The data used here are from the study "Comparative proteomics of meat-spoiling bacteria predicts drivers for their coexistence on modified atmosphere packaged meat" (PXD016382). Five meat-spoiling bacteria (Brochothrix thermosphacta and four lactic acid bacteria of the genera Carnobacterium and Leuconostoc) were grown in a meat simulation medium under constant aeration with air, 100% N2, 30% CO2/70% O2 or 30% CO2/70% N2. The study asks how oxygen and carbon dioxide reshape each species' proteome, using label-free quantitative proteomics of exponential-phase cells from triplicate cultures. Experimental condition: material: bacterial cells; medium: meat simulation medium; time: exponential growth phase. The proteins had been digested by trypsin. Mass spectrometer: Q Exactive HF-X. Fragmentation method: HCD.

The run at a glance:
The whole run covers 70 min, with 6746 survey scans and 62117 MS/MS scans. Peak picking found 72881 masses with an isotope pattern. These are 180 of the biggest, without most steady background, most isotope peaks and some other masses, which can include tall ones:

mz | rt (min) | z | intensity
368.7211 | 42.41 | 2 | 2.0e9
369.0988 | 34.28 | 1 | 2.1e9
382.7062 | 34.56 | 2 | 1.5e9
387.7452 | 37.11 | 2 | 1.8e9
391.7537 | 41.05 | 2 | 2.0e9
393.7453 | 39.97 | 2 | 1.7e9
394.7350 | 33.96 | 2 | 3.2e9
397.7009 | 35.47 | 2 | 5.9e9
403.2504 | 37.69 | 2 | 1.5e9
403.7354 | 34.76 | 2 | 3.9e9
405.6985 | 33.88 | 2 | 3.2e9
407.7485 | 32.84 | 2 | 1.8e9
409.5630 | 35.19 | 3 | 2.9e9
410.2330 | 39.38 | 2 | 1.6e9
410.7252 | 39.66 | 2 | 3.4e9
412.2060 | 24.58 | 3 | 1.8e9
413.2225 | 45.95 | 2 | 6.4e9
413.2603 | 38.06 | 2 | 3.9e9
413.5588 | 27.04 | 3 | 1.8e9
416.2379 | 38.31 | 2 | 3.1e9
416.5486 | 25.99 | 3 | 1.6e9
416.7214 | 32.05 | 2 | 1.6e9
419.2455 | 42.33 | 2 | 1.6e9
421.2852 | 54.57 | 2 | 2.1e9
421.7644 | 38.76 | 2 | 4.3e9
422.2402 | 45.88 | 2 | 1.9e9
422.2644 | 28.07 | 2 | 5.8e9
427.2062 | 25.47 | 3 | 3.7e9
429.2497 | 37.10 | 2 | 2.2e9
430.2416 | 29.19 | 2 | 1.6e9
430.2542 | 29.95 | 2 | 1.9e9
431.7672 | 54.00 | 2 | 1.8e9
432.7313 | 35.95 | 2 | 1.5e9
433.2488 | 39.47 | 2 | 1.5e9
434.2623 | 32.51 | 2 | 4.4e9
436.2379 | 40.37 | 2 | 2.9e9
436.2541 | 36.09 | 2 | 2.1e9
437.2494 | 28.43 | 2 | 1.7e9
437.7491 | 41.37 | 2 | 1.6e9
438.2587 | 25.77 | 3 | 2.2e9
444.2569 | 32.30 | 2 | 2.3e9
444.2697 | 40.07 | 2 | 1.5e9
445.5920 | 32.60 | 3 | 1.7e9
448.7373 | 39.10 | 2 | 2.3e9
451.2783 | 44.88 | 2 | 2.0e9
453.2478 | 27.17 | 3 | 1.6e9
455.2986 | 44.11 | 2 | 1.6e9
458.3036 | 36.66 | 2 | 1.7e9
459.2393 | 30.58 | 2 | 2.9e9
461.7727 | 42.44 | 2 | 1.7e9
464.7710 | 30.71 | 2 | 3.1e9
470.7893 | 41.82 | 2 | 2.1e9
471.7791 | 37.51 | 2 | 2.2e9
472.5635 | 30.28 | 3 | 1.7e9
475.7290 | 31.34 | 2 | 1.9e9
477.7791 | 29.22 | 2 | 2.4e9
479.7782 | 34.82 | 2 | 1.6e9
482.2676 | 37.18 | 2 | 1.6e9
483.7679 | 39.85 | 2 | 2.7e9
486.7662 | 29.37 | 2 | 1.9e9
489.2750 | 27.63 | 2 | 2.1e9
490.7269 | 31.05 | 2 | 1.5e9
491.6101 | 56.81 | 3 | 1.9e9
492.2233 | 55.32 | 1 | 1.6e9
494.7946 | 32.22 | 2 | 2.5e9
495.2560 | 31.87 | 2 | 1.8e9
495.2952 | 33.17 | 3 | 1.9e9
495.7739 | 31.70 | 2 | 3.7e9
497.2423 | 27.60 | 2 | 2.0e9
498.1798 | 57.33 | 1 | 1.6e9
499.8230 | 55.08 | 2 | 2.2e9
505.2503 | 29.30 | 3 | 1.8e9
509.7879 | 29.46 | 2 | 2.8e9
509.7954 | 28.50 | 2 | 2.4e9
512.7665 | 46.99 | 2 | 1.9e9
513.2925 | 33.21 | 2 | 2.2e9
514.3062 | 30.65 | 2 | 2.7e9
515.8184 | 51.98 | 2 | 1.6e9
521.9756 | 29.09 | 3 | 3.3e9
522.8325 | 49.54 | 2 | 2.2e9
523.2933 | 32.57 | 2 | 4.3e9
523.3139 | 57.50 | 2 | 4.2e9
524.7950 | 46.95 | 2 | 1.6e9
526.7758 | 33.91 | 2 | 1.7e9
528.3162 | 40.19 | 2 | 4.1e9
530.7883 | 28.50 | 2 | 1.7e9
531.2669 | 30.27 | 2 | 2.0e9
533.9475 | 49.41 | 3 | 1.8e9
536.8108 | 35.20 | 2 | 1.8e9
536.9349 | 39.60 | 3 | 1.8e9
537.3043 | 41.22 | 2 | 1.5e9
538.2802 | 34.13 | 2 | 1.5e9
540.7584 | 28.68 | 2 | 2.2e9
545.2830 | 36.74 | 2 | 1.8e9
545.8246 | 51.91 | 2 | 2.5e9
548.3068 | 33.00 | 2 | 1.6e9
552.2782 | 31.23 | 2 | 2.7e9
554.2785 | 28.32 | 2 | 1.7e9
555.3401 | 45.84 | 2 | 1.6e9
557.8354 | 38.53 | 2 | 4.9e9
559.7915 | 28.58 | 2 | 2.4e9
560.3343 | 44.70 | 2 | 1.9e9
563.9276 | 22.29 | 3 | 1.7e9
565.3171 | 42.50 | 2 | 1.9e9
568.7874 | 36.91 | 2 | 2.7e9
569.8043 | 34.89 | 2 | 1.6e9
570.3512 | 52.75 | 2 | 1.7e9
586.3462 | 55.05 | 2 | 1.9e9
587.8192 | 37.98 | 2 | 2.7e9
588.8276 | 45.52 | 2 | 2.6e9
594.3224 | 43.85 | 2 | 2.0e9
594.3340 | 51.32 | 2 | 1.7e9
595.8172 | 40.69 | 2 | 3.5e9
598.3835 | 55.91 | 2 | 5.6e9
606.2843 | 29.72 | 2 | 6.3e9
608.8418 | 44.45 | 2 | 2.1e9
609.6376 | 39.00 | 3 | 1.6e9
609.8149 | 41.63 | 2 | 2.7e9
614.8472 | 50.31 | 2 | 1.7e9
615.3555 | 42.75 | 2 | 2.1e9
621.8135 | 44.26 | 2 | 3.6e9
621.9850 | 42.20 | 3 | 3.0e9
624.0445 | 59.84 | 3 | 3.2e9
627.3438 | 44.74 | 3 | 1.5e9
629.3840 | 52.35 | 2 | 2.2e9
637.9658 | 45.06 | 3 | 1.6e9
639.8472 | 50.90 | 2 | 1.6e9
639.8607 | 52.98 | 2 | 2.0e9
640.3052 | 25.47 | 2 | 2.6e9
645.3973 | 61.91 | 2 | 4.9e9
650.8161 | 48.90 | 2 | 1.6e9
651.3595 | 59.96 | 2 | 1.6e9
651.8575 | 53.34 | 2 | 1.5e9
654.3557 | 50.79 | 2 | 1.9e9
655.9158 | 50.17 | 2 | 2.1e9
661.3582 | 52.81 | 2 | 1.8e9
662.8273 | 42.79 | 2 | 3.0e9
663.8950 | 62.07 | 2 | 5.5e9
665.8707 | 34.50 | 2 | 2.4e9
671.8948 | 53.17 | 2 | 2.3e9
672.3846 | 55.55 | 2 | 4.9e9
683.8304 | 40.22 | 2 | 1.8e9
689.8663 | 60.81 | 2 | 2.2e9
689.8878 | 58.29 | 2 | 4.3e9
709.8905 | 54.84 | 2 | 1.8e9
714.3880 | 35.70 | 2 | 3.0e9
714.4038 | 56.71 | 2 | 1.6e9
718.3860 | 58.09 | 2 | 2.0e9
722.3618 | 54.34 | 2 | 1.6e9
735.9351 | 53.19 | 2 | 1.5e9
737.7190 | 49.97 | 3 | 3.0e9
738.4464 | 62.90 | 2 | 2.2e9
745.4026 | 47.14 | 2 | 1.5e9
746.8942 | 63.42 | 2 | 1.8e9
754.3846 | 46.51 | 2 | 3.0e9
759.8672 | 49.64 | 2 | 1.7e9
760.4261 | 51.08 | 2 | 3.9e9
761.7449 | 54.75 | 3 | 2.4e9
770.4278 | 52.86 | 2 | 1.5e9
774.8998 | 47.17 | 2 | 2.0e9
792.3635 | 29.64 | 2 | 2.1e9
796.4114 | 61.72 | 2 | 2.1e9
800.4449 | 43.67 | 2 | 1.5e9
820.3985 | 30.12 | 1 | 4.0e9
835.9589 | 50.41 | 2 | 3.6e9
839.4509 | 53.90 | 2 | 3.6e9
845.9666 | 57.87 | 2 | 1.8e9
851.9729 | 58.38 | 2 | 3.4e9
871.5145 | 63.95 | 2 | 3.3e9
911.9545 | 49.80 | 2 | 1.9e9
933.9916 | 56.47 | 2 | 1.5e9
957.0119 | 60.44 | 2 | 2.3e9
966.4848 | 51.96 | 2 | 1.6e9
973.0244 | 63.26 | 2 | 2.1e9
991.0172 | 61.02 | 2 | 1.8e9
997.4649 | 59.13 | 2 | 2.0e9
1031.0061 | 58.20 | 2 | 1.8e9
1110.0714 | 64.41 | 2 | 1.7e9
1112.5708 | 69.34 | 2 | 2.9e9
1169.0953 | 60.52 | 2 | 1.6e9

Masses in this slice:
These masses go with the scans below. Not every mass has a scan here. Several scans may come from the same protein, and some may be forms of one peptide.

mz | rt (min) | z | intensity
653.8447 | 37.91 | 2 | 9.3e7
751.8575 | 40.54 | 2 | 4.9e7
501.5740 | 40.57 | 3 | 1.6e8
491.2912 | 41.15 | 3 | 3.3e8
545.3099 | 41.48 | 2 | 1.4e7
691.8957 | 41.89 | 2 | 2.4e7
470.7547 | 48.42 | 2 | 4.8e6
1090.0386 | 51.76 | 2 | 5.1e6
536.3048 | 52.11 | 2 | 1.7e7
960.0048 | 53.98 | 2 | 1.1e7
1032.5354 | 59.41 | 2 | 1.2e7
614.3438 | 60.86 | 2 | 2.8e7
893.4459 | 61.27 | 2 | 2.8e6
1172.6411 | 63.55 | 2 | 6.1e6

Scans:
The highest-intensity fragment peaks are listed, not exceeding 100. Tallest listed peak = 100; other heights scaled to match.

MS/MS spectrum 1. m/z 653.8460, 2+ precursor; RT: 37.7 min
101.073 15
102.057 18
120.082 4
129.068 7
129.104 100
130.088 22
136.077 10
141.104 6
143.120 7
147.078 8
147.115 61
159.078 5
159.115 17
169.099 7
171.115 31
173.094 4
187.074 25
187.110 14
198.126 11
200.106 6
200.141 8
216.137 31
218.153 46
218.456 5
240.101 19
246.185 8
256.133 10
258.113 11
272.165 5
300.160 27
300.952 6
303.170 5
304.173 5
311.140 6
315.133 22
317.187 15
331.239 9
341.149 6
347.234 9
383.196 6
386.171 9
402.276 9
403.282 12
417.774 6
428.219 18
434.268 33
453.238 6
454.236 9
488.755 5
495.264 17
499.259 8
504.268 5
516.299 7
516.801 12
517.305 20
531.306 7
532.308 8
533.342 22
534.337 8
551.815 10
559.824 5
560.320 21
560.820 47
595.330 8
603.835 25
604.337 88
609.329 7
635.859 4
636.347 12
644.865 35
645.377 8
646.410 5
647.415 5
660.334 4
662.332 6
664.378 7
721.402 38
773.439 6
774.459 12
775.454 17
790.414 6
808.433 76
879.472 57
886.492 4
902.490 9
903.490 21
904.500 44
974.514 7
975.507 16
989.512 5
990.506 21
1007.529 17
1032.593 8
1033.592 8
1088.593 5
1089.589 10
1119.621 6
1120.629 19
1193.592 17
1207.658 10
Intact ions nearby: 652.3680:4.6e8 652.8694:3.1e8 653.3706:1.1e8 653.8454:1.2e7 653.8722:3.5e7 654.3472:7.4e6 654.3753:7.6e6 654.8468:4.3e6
Sequences that fit:
1. LGEQASGMVSTVK	firm, 99%
Protein: YhgE/Pip domain-containing protein (MX635_01575, A0AAW8RBW9)
Peaks accounted for:
147.12	y1
246.19	y2
347.23	y3
434.27	y4
533.34	y5
664.38	y6
721.40	y7
808.43	y8
879.47	y9
1007.53	y10
504.27	y10 2+
1193.59	y12
171.12	b2
300.16	b3
428.22	b4
499.26	b5
129.10	y1-H2O
130.09	y1-NH3
990.51	y10-NH3
495.26	y10-H2O 2+
143.12	a2
272.17	a3
315.13	int(GEQ)
386.17	int(GEQA)
101.07	Q immonium
102.06	E immonium
Likely co-fragmented peptide: VSSKEEIEALAK, 2+, precursor 652.37. Ions: b2 187.11, y2 218.15, y3 331.24, y4 402.28, b6 660.33, y8 902.49

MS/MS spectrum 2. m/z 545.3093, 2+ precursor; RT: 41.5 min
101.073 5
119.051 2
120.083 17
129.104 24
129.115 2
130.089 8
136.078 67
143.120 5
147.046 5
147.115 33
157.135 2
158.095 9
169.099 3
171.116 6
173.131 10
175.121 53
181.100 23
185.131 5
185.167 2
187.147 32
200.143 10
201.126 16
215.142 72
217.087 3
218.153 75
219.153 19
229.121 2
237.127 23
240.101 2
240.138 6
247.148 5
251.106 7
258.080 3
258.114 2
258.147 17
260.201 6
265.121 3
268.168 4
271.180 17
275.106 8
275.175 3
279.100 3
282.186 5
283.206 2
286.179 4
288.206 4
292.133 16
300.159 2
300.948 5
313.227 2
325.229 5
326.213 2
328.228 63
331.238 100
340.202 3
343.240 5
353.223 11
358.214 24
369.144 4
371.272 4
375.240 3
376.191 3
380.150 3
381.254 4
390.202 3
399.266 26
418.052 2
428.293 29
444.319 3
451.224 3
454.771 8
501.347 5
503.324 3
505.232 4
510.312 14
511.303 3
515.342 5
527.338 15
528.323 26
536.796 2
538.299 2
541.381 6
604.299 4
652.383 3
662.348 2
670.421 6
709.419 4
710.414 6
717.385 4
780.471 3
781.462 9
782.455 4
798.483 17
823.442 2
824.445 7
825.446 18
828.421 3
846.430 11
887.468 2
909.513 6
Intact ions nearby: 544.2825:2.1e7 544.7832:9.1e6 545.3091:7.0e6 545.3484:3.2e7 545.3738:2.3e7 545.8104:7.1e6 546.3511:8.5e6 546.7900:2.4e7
Sequences that fit:
1. YQQELPALK	firm, 99%
Protein: YhgE/Pip domain-containing protein (MX635_01575, A0AAW8RBW9)
Peaks accounted for:
147.12	y1
260.20	y2
331.24	y3
428.29	y4
541.38	y5
670.42	y6
798.48	y7
292.13	b2
129.10	y1-H2O
130.09	y1-NH3
313.23	y3-H2O
780.47	y7-H2O
781.46	y7-NH3
909.51	y8-NH3
454.77	y8-H2O 2+
275.11	b2-NH3
536.80	prec-NH3 2+
282.19	int(LPA)
101.07	Q immonium
136.08	Y immonium

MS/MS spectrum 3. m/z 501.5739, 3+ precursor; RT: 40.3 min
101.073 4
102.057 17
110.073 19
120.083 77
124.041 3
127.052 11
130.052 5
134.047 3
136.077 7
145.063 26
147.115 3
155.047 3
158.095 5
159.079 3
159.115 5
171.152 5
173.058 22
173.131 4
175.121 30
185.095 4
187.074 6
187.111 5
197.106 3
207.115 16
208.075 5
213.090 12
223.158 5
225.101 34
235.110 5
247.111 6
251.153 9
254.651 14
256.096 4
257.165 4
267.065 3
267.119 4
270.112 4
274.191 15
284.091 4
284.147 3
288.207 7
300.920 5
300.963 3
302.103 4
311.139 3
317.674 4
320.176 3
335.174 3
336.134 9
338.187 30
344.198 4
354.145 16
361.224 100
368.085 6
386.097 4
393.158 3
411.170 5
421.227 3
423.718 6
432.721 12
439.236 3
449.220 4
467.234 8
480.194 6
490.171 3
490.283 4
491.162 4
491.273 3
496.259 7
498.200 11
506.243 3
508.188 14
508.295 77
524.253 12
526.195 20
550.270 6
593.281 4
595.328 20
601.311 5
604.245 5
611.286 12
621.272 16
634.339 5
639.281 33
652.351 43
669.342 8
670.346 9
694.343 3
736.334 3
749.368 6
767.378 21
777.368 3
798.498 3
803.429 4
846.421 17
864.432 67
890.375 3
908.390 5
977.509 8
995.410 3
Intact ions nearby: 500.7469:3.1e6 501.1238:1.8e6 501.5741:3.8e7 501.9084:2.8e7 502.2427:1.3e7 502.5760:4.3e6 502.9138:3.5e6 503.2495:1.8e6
Sequences that fit:
1. [-17.0265]-QFYKADKDYGER	good, 85%
Protein: Catalase (CNY62_08545, A0A1D2LC32, Brochothrix thermosphacta)
Peaks accounted for:
175.12	y1
524.25	y4
639.28	y5
767.38	y6
550.27	b4
736.33	b6
864.43	b7
432.72	b7 2+
158.10	y1-NH3
506.24	y4-H2O
621.27	y5-H2O
311.14	y5-H2O 2+
749.37	y6-H2O
846.42	b7-H2O
423.72	b7-H2O 2+
439.24	int(FYK)
101.07	Q immonium
102.06	E immonium
120.08	F immonium
136.08	Y immonium

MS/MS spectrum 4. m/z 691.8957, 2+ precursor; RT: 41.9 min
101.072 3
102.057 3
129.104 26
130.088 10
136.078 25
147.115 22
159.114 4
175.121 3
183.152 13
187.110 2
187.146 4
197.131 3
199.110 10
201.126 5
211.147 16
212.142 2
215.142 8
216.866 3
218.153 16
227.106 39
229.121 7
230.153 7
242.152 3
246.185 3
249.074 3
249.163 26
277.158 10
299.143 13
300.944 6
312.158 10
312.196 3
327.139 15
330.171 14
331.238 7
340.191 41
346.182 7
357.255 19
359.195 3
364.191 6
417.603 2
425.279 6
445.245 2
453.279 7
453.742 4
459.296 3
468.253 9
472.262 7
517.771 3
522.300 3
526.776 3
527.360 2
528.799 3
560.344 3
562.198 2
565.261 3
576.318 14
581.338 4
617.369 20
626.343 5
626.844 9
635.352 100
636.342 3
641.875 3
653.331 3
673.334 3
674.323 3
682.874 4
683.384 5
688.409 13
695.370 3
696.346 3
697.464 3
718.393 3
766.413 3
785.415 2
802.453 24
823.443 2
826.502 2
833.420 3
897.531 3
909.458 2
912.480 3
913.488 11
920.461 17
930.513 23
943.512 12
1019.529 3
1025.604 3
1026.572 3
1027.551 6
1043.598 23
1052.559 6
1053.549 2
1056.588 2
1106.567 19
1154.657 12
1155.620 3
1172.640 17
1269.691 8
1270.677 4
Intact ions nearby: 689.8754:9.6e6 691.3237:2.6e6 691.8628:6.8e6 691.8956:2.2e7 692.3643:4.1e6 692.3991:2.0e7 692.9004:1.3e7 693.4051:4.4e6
Sequences that fit:
1. IPEIQNAGTQLAK	firm, 99%
Protein: YhgE/Pip domain-containing protein (MX635_01575, A0AAW8RBW9)
Peaks accounted for:
147.12	y1
218.15	y2
331.24	y3
459.30	y4
560.34	y5
617.37	y6
688.41	y7
802.45	y8
930.51	y9
1043.60	y10
522.30	y10 2+
1172.64	y11
1269.69	y12
635.35	y12 2+
211.15	b2
340.19	b3
453.28	b4
581.34	b5
766.41	b7
823.44	b8
1052.56	b10
129.10	y1-H2O
130.09	y1-NH3
201.13	y2-NH3
913.49	y9-NH3
1026.57	y10-NH3
1155.62	y11-NH3
626.34	y12-H2O 2+
626.84	y12-NH3 2+
183.15	a2
312.20	a3
425.28	a4
683.38	prec-NH3 2+
199.11	int(PE-CO)
227.11	int(PE)
242.15	int(IQ)
468.25	int(PEIQ)
653.33	int(PEIQNA)
101.07	Q immonium
102.06	E immonium

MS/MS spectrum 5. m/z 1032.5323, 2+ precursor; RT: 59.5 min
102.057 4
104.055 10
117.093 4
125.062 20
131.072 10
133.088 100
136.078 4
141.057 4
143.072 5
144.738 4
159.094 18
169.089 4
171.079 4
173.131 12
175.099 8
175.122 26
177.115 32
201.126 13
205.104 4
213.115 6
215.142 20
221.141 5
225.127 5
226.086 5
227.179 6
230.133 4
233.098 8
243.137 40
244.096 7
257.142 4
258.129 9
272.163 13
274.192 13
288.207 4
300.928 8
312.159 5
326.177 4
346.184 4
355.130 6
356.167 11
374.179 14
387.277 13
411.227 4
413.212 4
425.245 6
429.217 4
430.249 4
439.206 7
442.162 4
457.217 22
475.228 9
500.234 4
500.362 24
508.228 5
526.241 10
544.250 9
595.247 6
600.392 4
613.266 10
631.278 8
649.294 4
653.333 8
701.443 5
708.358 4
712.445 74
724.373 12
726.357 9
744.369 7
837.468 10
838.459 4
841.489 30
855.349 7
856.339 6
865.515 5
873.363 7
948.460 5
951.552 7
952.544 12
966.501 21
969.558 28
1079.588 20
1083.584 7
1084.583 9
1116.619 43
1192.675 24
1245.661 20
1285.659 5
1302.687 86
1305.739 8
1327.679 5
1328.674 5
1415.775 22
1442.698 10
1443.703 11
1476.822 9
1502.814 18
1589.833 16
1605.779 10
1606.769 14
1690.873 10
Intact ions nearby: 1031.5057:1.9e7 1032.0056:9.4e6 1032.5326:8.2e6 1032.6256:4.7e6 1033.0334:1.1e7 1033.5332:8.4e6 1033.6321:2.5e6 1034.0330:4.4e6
Sequences that fit:
1. ELMTSSLGEFQEPDLLVR	firm, 99%
Protein: Isoprenyl transferase (CKN69_09430, A0A2R7ZZR4)
Peaks accounted for:
175.12	y1
274.19	y2
387.28	y3
500.36	y4
712.45	y6
841.49	y7
969.56	y8
1116.62	y9
1245.66	y10
1302.69	y11
1415.78	y12
1502.81	y13
1589.83	y14
1690.87	y15
243.14	b2
374.18	b3
475.23	b4
649.29	b6
1285.66	y11-NH3
225.13	b2-H2O
356.17	b3-H2O
457.22	b4-H2O
544.25	b5-H2O
631.28	b6-H2O
744.37	b7-H2O
102.06	a1
215.14	a2
346.18	a3
173.13	int(SL-CO)
201.13	int(SL)
205.10	int(MT-CO)
227.18	int(LL)
233.10	int(MT)
326.18	int(PDL)
104.06	M immonium

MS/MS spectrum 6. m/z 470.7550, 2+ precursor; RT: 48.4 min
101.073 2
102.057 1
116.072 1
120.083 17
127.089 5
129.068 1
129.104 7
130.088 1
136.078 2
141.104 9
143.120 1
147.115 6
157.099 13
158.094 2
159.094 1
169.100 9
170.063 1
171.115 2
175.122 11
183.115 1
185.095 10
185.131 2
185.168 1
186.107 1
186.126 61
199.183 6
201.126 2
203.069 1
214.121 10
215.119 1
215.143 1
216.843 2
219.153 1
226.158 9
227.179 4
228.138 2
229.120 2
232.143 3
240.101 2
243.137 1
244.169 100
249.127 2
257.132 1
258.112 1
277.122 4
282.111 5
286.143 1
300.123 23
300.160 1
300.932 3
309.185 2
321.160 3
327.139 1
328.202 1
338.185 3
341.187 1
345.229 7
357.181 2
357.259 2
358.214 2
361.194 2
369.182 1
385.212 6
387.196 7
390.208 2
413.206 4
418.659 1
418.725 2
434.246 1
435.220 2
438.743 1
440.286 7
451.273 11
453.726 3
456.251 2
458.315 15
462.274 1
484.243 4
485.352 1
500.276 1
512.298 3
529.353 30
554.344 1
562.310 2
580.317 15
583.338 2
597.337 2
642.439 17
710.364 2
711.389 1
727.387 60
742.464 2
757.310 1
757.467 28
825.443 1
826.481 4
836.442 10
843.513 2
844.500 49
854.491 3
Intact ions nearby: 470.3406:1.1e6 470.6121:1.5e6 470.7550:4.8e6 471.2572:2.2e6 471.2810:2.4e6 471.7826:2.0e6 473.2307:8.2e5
Sequences that fit:
1. NVFELYR	firm, 99%
Protein: YhgE/Pip domain-containing protein (MX635_01575, A0AAW8RBW9)
Peaks accounted for:
175.12	y1
338.19	y2
451.27	y3
580.32	y4
727.39	y5
214.12	b2
361.19	b3
158.09	y1-NH3
321.16	y2-NH3
434.25	y3-NH3
562.31	y4-H2O
710.36	y5-NH3
186.13	a2
390.21	int(FEL)
102.06	E immonium
120.08	F immonium
136.08	Y immonium

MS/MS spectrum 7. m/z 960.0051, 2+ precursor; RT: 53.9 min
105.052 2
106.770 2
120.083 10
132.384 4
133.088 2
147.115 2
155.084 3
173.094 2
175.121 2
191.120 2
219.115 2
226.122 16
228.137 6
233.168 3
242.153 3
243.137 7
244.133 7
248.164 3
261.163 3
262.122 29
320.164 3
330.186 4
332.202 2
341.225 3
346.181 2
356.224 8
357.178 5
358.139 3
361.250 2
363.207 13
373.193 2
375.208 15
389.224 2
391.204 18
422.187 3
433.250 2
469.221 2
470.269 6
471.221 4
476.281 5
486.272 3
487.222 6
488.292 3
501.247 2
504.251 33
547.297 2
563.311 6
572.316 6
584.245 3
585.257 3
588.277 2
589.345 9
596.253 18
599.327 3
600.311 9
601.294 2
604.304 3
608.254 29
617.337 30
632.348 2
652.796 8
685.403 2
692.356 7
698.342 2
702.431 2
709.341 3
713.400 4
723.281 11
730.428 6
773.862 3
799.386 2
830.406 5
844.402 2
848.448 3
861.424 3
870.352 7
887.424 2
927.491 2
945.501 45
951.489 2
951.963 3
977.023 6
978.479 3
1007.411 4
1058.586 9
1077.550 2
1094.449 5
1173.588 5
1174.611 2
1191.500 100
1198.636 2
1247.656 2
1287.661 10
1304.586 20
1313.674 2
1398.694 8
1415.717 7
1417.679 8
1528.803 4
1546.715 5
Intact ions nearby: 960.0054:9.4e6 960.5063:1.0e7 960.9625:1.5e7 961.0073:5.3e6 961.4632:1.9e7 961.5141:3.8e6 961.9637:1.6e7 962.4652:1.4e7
Sequences that fit:
1. ATAFIQNDLPGVESDLTK	firm, 99%
Protein: YhgE/Pip domain-containing protein (MX635_01575, A0AAW8RBW9)
Peaks accounted for:
147.12	y1
248.16	y2
361.25	y3
476.28	y4
563.31	y5
692.36	y6
848.45	y8
945.50	y9
1058.59	y10
1287.66	y12
1415.72	y13
1528.80	y14
173.09	b2
244.13	b3
391.20	b4
632.35	b6
861.42	b8
927.49	y9-H2O
1398.69	y13-NH3
155.08	b2-H2O
226.12	b3-H2O
373.19	b4-H2O
844.40	b8-NH3
363.21	a4
951.49	prec-NH3 2+
320.16	int(TAF)
332.20	int(AFI)
358.14	int(QND)
389.22	int(FIQ)
433.25	int(TAFI)
585.26	int(PGVESD)
120.08	F immonium
Likely co-fragmented peptide: QTLEEAGLVFSGVSPDNR, 2+, precursor 959.99. Ions: y1 175.12, y4 501.25, b5 601.29, y9 978.48, y10 1077.55, y12 1247.66

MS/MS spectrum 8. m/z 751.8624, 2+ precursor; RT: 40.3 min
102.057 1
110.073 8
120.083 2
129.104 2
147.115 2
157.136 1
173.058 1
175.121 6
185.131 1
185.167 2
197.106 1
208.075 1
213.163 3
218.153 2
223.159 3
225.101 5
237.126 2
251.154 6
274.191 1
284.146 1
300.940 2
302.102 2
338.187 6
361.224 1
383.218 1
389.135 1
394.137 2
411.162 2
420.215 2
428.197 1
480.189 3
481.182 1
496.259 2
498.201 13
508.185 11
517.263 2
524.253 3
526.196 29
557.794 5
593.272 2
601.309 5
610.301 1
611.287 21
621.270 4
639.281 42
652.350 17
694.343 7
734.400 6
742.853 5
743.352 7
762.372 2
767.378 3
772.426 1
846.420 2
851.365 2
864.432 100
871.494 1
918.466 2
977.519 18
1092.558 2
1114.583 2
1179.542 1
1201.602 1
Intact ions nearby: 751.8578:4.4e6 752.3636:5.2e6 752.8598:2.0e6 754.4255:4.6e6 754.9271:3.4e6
Sequences that fit:
1. NGESHLPDGSFSVR at M+1	good, 90%
Protein: Organic hydroperoxide resistance protein (CKN69_08825, A0A2R7ZW27)
Peaks accounted for:
175.12	y1
274.19	y2
361.22	y3
652.35	y6
767.38	y7
864.43	y8
977.52	y9
1114.58	y10
557.79	y10 2+
1201.60	y11
601.31	y11 2+
694.34	y13 2+
846.42	y8-H2O
508.19	b5-NH3
621.27	b6-NH3
742.85	prec-NH3 2+
173.06	int(DG)
197.11	int(SH-CO)
223.16	int(HL-CO)
225.10	int(SH)
251.15	int(HL)
338.19	int(SHL)
102.06	E immonium
110.07	H immonium
120.08	F immonium
743.35	prec-NH3 2+ isotope

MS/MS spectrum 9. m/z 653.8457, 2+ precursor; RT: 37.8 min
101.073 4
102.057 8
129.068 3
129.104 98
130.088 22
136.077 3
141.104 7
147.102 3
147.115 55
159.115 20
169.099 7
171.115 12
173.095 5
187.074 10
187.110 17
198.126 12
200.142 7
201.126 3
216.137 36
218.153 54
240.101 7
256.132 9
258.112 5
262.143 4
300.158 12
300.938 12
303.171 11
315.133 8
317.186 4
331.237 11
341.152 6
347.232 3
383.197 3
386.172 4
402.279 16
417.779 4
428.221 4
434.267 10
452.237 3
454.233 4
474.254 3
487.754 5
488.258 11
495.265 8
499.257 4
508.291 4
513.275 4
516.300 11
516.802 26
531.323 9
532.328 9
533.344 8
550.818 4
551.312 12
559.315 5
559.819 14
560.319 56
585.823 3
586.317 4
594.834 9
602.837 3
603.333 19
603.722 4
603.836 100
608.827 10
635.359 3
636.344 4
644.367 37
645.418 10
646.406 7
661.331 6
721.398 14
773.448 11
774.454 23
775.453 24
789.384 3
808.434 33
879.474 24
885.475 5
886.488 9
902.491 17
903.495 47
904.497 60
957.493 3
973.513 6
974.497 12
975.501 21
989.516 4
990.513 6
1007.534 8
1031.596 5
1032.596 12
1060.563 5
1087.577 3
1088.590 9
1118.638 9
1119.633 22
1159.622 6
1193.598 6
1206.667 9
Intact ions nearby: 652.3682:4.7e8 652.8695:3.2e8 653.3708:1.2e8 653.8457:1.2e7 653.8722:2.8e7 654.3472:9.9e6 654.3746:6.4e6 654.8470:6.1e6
Same precursor as scan 1 and at about the same time. Recurring here: that scan's y1, y3, y4, y7, y8, y9, y10 and y12.
Sequences that fit:
1. LGEQASGMVSTVK	firm, 99%
Protein: YhgE/Pip domain-containing protein (MX635_01575, A0AAW8RBW9)
Peaks accounted for:
147.12	y1
347.23	y3
434.27	y4
721.40	y7
808.43	y8
879.47	y9
1007.53	y10
1193.60	y12
171.12	b2
300.16	b3
428.22	b4
499.26	b5
129.10	y1-H2O
130.09	y1-NH3
989.52	y10-H2O
990.51	y10-NH3
495.27	y10-H2O 2+
101.07	Q immonium
102.06	E immonium
Likely co-fragmented peptide: VSSKEEIEALAK, 2+, precursor 652.37. Ions: b2 187.11, y2 218.15, y3 331.24, y4 402.28, y5 531.32, y7 773.45, y8 902.49

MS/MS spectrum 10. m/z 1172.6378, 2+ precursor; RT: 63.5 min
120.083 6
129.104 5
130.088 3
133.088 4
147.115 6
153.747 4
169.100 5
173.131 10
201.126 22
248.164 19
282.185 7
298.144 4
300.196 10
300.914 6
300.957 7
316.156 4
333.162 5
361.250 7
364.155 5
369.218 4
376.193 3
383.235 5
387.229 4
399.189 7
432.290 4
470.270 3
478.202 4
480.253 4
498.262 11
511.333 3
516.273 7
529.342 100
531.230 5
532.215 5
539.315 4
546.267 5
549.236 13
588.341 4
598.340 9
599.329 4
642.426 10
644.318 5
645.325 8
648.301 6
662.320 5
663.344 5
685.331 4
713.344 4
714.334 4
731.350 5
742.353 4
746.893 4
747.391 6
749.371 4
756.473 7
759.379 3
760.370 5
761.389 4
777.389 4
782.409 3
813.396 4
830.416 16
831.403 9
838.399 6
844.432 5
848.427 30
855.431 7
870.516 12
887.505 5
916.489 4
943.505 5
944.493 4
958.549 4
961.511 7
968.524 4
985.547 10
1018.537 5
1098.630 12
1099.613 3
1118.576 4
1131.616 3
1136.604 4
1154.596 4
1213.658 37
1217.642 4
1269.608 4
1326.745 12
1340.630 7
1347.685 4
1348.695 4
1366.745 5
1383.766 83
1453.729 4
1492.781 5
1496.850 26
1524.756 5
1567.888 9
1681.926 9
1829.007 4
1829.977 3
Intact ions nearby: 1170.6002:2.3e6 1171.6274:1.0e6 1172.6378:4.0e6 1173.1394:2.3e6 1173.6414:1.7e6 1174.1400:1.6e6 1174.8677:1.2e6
Sequences that fit:
1. TVVSEFNAIGIDLDNNLPAITK	firm, 99%
Protein: YhgE/Pip domain-containing protein (MX635_01575, A0AAW8RBW9)
Peaks accounted for:
147.12	y1
248.16	y2
361.25	y3
432.29	y4
529.34	y5
642.43	y6
756.47	y7
870.52	y8
985.55	y9
1098.63	y10
1213.66	y11
1326.75	y12
1383.77	y13
1496.85	y14
1567.89	y15
1681.93	y16
1829.01	y17
201.13	b2
300.20	b3
387.23	b4
516.27	b5
663.34	b6
777.39	b7
848.43	b8
961.51	b9
1018.54	b10
1131.62	b11
129.10	y1-H2O
130.09	y1-NH3
511.33	y5-H2O
968.52	y9-NH3
1366.75	y13-NH3
282.19	b3-H2O
369.22	b4-H2O
498.26	b5-H2O
759.38	b7-H2O
830.42	b8-H2O
831.40	b8-NH3
943.51	b9-H2O
944.49	b9-NH3
173.13	a2
169.10	int(PA)
298.14	int(VSE-H2O)
316.16	int(VSE)
333.16	int(FNA)
364.16	int(SEF)
383.24	int(PAIT)
478.20	int(SEFN)
120.08	F immonium

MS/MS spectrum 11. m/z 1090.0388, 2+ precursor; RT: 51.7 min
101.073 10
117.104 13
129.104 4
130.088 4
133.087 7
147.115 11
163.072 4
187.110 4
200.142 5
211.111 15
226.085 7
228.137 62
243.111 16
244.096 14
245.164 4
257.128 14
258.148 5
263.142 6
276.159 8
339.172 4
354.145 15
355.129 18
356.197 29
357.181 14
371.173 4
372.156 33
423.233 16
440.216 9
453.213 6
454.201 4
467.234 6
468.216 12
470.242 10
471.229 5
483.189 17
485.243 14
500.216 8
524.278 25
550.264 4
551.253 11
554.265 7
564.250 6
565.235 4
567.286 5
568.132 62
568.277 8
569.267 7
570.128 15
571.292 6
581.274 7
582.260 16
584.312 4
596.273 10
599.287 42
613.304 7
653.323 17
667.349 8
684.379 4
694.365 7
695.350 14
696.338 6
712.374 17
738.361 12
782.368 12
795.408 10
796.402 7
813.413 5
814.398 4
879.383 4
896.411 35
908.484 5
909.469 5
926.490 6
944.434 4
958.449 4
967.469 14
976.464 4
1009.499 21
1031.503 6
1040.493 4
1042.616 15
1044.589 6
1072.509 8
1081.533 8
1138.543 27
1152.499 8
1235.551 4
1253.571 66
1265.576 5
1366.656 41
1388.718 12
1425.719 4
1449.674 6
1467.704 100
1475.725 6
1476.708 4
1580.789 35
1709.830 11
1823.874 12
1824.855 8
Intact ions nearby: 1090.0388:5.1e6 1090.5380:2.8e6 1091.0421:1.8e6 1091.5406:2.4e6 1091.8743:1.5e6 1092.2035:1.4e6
Sequences that fit:
1. VQQNEITLDEINEETFEK	firm, 99%
Protein: Isoprenyl transferase (CKN69_09430, A0A2R7ZZR4)
Peaks accounted for:
147.12	y1
276.16	y2
423.23	y3
524.28	y4
653.32	y5
782.37	y6
896.41	y7
1009.50	y8
1138.54	y9
1253.57	y10
1366.66	y11
1467.70	y12
1580.79	y13
1709.83	y14
1823.87	y15
976.46	y16 2+
1040.49	y17 2+
228.14	b2
356.20	b3
470.24	b4
599.29	b5
712.37	b6
813.41	b7
129.10	y1-H2O
130.09	y1-NH3
258.15	y2-H2O
879.38	y7-NH3
1235.55	y10-H2O
967.47	y16-H2O 2+
1031.50	y17-H2O 2+
211.11	b2-NH3
339.17	b3-NH3
453.21	b4-NH3
581.27	b5-H2O
582.26	b5-NH3
694.37	b6-H2O
695.35	b6-NH3
795.41	b7-H2O
200.14	a2
571.29	a5
684.38	a6
1081.53	prec-NH3 2+
226.09	int(NE-H2O)
243.11	int(QN)
244.10	int(NE)
257.13	int(QQ)
354.15	int(QNE-H2O)
357.18	int(NEI)
371.17	int(QQN)
372.16	int(QNE)
485.24	int(QNEI)
500.22	int(QQNE)
101.07	Q immonium

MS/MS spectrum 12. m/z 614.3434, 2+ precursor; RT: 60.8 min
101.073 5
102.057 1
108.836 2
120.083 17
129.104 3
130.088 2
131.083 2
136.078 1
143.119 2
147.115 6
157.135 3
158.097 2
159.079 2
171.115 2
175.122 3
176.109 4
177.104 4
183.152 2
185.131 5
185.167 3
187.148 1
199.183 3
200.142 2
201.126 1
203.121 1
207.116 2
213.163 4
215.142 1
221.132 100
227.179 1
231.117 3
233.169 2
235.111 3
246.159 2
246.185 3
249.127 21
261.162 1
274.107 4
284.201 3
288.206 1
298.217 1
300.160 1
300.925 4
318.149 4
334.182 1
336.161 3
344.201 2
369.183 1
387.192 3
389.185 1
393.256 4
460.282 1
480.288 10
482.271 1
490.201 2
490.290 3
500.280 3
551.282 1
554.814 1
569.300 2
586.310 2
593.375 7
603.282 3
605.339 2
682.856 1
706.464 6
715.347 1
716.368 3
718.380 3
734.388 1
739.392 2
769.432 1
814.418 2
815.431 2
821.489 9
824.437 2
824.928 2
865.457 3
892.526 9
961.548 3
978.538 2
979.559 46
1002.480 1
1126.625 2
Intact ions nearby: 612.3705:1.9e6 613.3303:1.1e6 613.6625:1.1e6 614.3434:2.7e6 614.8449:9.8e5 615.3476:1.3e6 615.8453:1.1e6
Sequences that fit:
1. TFSADLLSFVK	firm, 99%
Protein: YhgE/Pip domain-containing protein (MX635_01575, A0AAW8RBW9)
Peaks accounted for:
147.12	y1
246.19	y2
393.26	y3
480.29	y4
593.38	y5
706.46	y6
821.49	y7
892.53	y8
979.56	y9
1126.63	y10
249.13	b2
336.16	b3
129.10	y1-H2O
130.09	y1-NH3
961.55	y9-H2O
554.81	y10-H2O 2+
231.12	b2-H2O
318.15	b3-H2O
389.19	b4-H2O
221.13	a2
605.34	prec-H2O 2+
131.08	int(SA-CO)
159.08	int(SA)
199.18	int(LL-CO)
201.13	int(LS)
207.12	int(FS-CO)
227.18	int(LL)
235.11	int(FS)
274.11	int(SAD)
300.16	int(ADL)
334.18	int(SFV)
387.19	int(SADL)
120.08	F immonium

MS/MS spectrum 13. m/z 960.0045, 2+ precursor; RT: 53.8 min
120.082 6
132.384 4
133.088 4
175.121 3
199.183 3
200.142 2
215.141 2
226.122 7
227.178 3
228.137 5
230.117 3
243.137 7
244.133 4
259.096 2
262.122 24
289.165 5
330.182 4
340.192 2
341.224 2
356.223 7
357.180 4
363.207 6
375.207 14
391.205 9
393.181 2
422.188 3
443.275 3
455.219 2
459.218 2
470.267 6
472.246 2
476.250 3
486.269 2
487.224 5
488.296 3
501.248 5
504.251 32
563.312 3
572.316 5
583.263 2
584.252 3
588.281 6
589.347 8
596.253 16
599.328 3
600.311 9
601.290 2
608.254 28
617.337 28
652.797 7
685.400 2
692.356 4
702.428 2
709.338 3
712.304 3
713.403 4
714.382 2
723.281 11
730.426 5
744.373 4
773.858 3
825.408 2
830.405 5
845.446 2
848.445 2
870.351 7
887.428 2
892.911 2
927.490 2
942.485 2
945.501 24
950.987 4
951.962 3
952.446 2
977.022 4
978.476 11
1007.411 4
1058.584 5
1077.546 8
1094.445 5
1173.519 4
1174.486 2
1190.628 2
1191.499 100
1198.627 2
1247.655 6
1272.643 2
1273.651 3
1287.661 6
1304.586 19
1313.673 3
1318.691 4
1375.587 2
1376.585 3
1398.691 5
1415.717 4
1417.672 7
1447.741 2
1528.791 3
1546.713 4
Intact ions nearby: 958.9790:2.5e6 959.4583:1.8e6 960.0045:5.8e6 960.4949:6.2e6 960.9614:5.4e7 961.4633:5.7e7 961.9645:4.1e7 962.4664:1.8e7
Same precursor as scan 7 and at about the same time. The peaks in common include scan 7's y5, y6, y8, y9, y10, y12, y13 and y14.
Sequences that fit:
1. ATAFIQNDLPGVESDLTK	good, 90%
Protein: YhgE/Pip domain-containing protein (MX635_01575, A0AAW8RBW9)
Peaks accounted for:
563.31	y5
692.36	y6
848.45	y8
945.50	y9
1058.58	y10
1287.66	y12
1415.72	y13
1528.79	y14
244.13	b3
391.21	b4
927.49	y9-H2O
1398.69	y13-NH3
226.12	b3-H2O
363.21	a4
950.99	prec-H2O 2+
120.08	F immonium
Likely co-fragmented peptide: QTLEEAGLVFSGVSPDNR, 2+, precursor 959.99. Ions: y1 175.12, b2 230.12, y2 289.17, b4 472.25, y4 501.25, y5 588.28, b5 601.29, y7 744.37, y9 978.48, y10 1077.55, y11 1190.63, y12 1247.66, y13 1318.69, y14 1447.74

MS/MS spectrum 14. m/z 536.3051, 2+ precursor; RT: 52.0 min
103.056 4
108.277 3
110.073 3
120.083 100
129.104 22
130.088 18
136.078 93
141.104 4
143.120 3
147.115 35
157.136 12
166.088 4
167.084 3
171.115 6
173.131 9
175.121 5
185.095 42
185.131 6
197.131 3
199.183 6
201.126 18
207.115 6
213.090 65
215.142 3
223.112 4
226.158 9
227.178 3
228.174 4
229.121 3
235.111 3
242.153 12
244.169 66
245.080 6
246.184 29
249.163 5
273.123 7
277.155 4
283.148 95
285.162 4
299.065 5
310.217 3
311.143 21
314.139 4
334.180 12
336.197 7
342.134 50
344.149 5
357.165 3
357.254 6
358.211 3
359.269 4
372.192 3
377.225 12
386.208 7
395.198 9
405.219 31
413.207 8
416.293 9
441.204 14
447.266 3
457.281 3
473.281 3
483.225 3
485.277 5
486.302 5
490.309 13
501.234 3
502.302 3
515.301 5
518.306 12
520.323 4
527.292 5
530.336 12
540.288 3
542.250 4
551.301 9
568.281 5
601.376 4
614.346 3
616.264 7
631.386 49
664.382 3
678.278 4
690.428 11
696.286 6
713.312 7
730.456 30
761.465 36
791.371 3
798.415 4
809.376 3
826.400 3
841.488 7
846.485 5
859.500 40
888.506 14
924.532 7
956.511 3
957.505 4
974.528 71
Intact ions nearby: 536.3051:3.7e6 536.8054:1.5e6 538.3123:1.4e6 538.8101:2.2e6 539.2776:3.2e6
Sequences that fit:
1. FYAGIYIPK	firm, 99%
Protein: YhgE/Pip domain-containing protein (MX635_01575, A0AAW8RBW9)
Peaks accounted for:
147.12	y1
244.17	y2
357.25	y3
520.32	y4
690.43	y6
761.47	y7
924.53	y8
311.14	b2
129.10	y1-H2O
130.09	y1-NH3
226.16	y2-H2O
283.15	a2
242.15	int(AGI)
334.18	int(GIY)
405.22	int(YAGI)
447.27	int(GIYI)
120.08	F immonium
136.08	Y immonium

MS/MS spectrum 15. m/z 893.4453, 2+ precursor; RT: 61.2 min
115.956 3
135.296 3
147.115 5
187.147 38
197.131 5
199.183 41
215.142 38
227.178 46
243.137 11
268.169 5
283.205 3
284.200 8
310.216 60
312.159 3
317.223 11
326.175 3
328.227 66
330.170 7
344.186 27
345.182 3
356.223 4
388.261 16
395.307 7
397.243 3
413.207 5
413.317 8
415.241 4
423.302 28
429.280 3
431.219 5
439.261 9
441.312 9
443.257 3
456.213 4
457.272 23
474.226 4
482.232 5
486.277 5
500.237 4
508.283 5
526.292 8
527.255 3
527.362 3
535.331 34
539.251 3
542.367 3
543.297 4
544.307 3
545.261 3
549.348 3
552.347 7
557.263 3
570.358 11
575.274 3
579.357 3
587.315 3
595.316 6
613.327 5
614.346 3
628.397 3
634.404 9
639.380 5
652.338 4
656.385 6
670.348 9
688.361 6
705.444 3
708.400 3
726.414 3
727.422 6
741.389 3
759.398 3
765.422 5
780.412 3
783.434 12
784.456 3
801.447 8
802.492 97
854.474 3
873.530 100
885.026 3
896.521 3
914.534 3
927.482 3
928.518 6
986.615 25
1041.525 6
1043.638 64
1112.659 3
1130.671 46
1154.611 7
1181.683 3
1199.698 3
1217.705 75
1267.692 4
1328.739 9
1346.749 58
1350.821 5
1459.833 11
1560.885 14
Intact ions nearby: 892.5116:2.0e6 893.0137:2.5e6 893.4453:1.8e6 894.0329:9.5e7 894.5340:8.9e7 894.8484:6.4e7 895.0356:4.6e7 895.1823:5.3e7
Sequences that fit:
1. DNTGMILNFALNYGSR	fair, 65%
Protein: Isoprenyl transferase (CKN69_09430, A0A2R7ZZR4), if the peptide is right
Peaks accounted for:
780.41	y7
927.48	y8
1041.53	y9
1154.61	y10
1267.69	y11
Likely co-fragmented peptide: IITIESSGIAPAVFAGLK, 2+, precursor 894.03. Ions: y1 147.12, b2 227.18, y3 317.22, b3 328.23, y4 388.26, b4 441.31, y5 535.33, b5 570.36, y6 634.40, y7 705.44, b8 801.45, y8 802.49, y9 873.53, b9 914.53, y10 986.62, y11 1043.64, y12 1130.67, y13 1217.71, y14 1346.75, y15 1459.83, y16 1560.89

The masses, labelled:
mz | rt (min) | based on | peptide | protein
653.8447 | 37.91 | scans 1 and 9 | LGEQASGMVSTVK | YhgE/Pip domain-containing protein (A0AAW8RBW9)
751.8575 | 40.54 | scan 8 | NGESHLPDGSFSVR at M+1 | Organic hydroperoxide resistance protein (A0A2R7ZW27)
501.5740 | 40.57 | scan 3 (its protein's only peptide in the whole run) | [-17.0265]-QFYKADKDYGER | Catalase (A0A1D2LC32) (rests on one peptide)
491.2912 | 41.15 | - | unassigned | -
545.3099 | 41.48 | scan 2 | YQQELPALK | YhgE/Pip domain-containing protein (A0AAW8RBW9)
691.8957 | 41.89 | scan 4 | IPEIQNAGTQLAK | YhgE/Pip domain-containing protein (A0AAW8RBW9)
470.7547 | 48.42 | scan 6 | NVFELYR | YhgE/Pip domain-containing protein (A0AAW8RBW9)
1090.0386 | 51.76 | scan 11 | VQQNEITLDEINEETFEK | Isoprenyl transferase (A0A2R7ZZR4)
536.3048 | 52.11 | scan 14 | FYAGIYIPK | YhgE/Pip domain-containing protein (A0AAW8RBW9)
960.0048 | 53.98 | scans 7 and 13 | ATAFIQNDLPGVESDLTK | YhgE/Pip domain-containing protein (A0AAW8RBW9)
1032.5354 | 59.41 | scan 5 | ELMTSSLGEFQEPDLLVR | Isoprenyl transferase (A0A2R7ZZR4)
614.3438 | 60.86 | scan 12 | TFSADLLSFVK | YhgE/Pip domain-containing protein (A0AAW8RBW9)
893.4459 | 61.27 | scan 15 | DNTGMILNFALNYGSR (uncertain) | Isoprenyl transferase (A0A2R7ZZR4), if the peptide is right
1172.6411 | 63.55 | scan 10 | TVVSEFNAIGIDLDNNLPAITK | YhgE/Pip domain-containing protein (A0AAW8RBW9)

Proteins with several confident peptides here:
- Scans 1, 2, 4, 6, 7, 9, 10, 12, 13 and 14: 8 peptides of YhgE/Pip domain-containing protein (MX635_01575, A0AAW8RBW9). These scans cover residues 6-12, 110-129, 175-196, 276-288, 327-339, 546-554 and 596-613 of its 903 residues.
- Scans 5 and 11: 2 peptides of Isoprenyl transferase (CKN69_09430, A0A2R7ZZR4). These scans cover residues 171-206 of its 258 residues. Scan 15 may belong here too.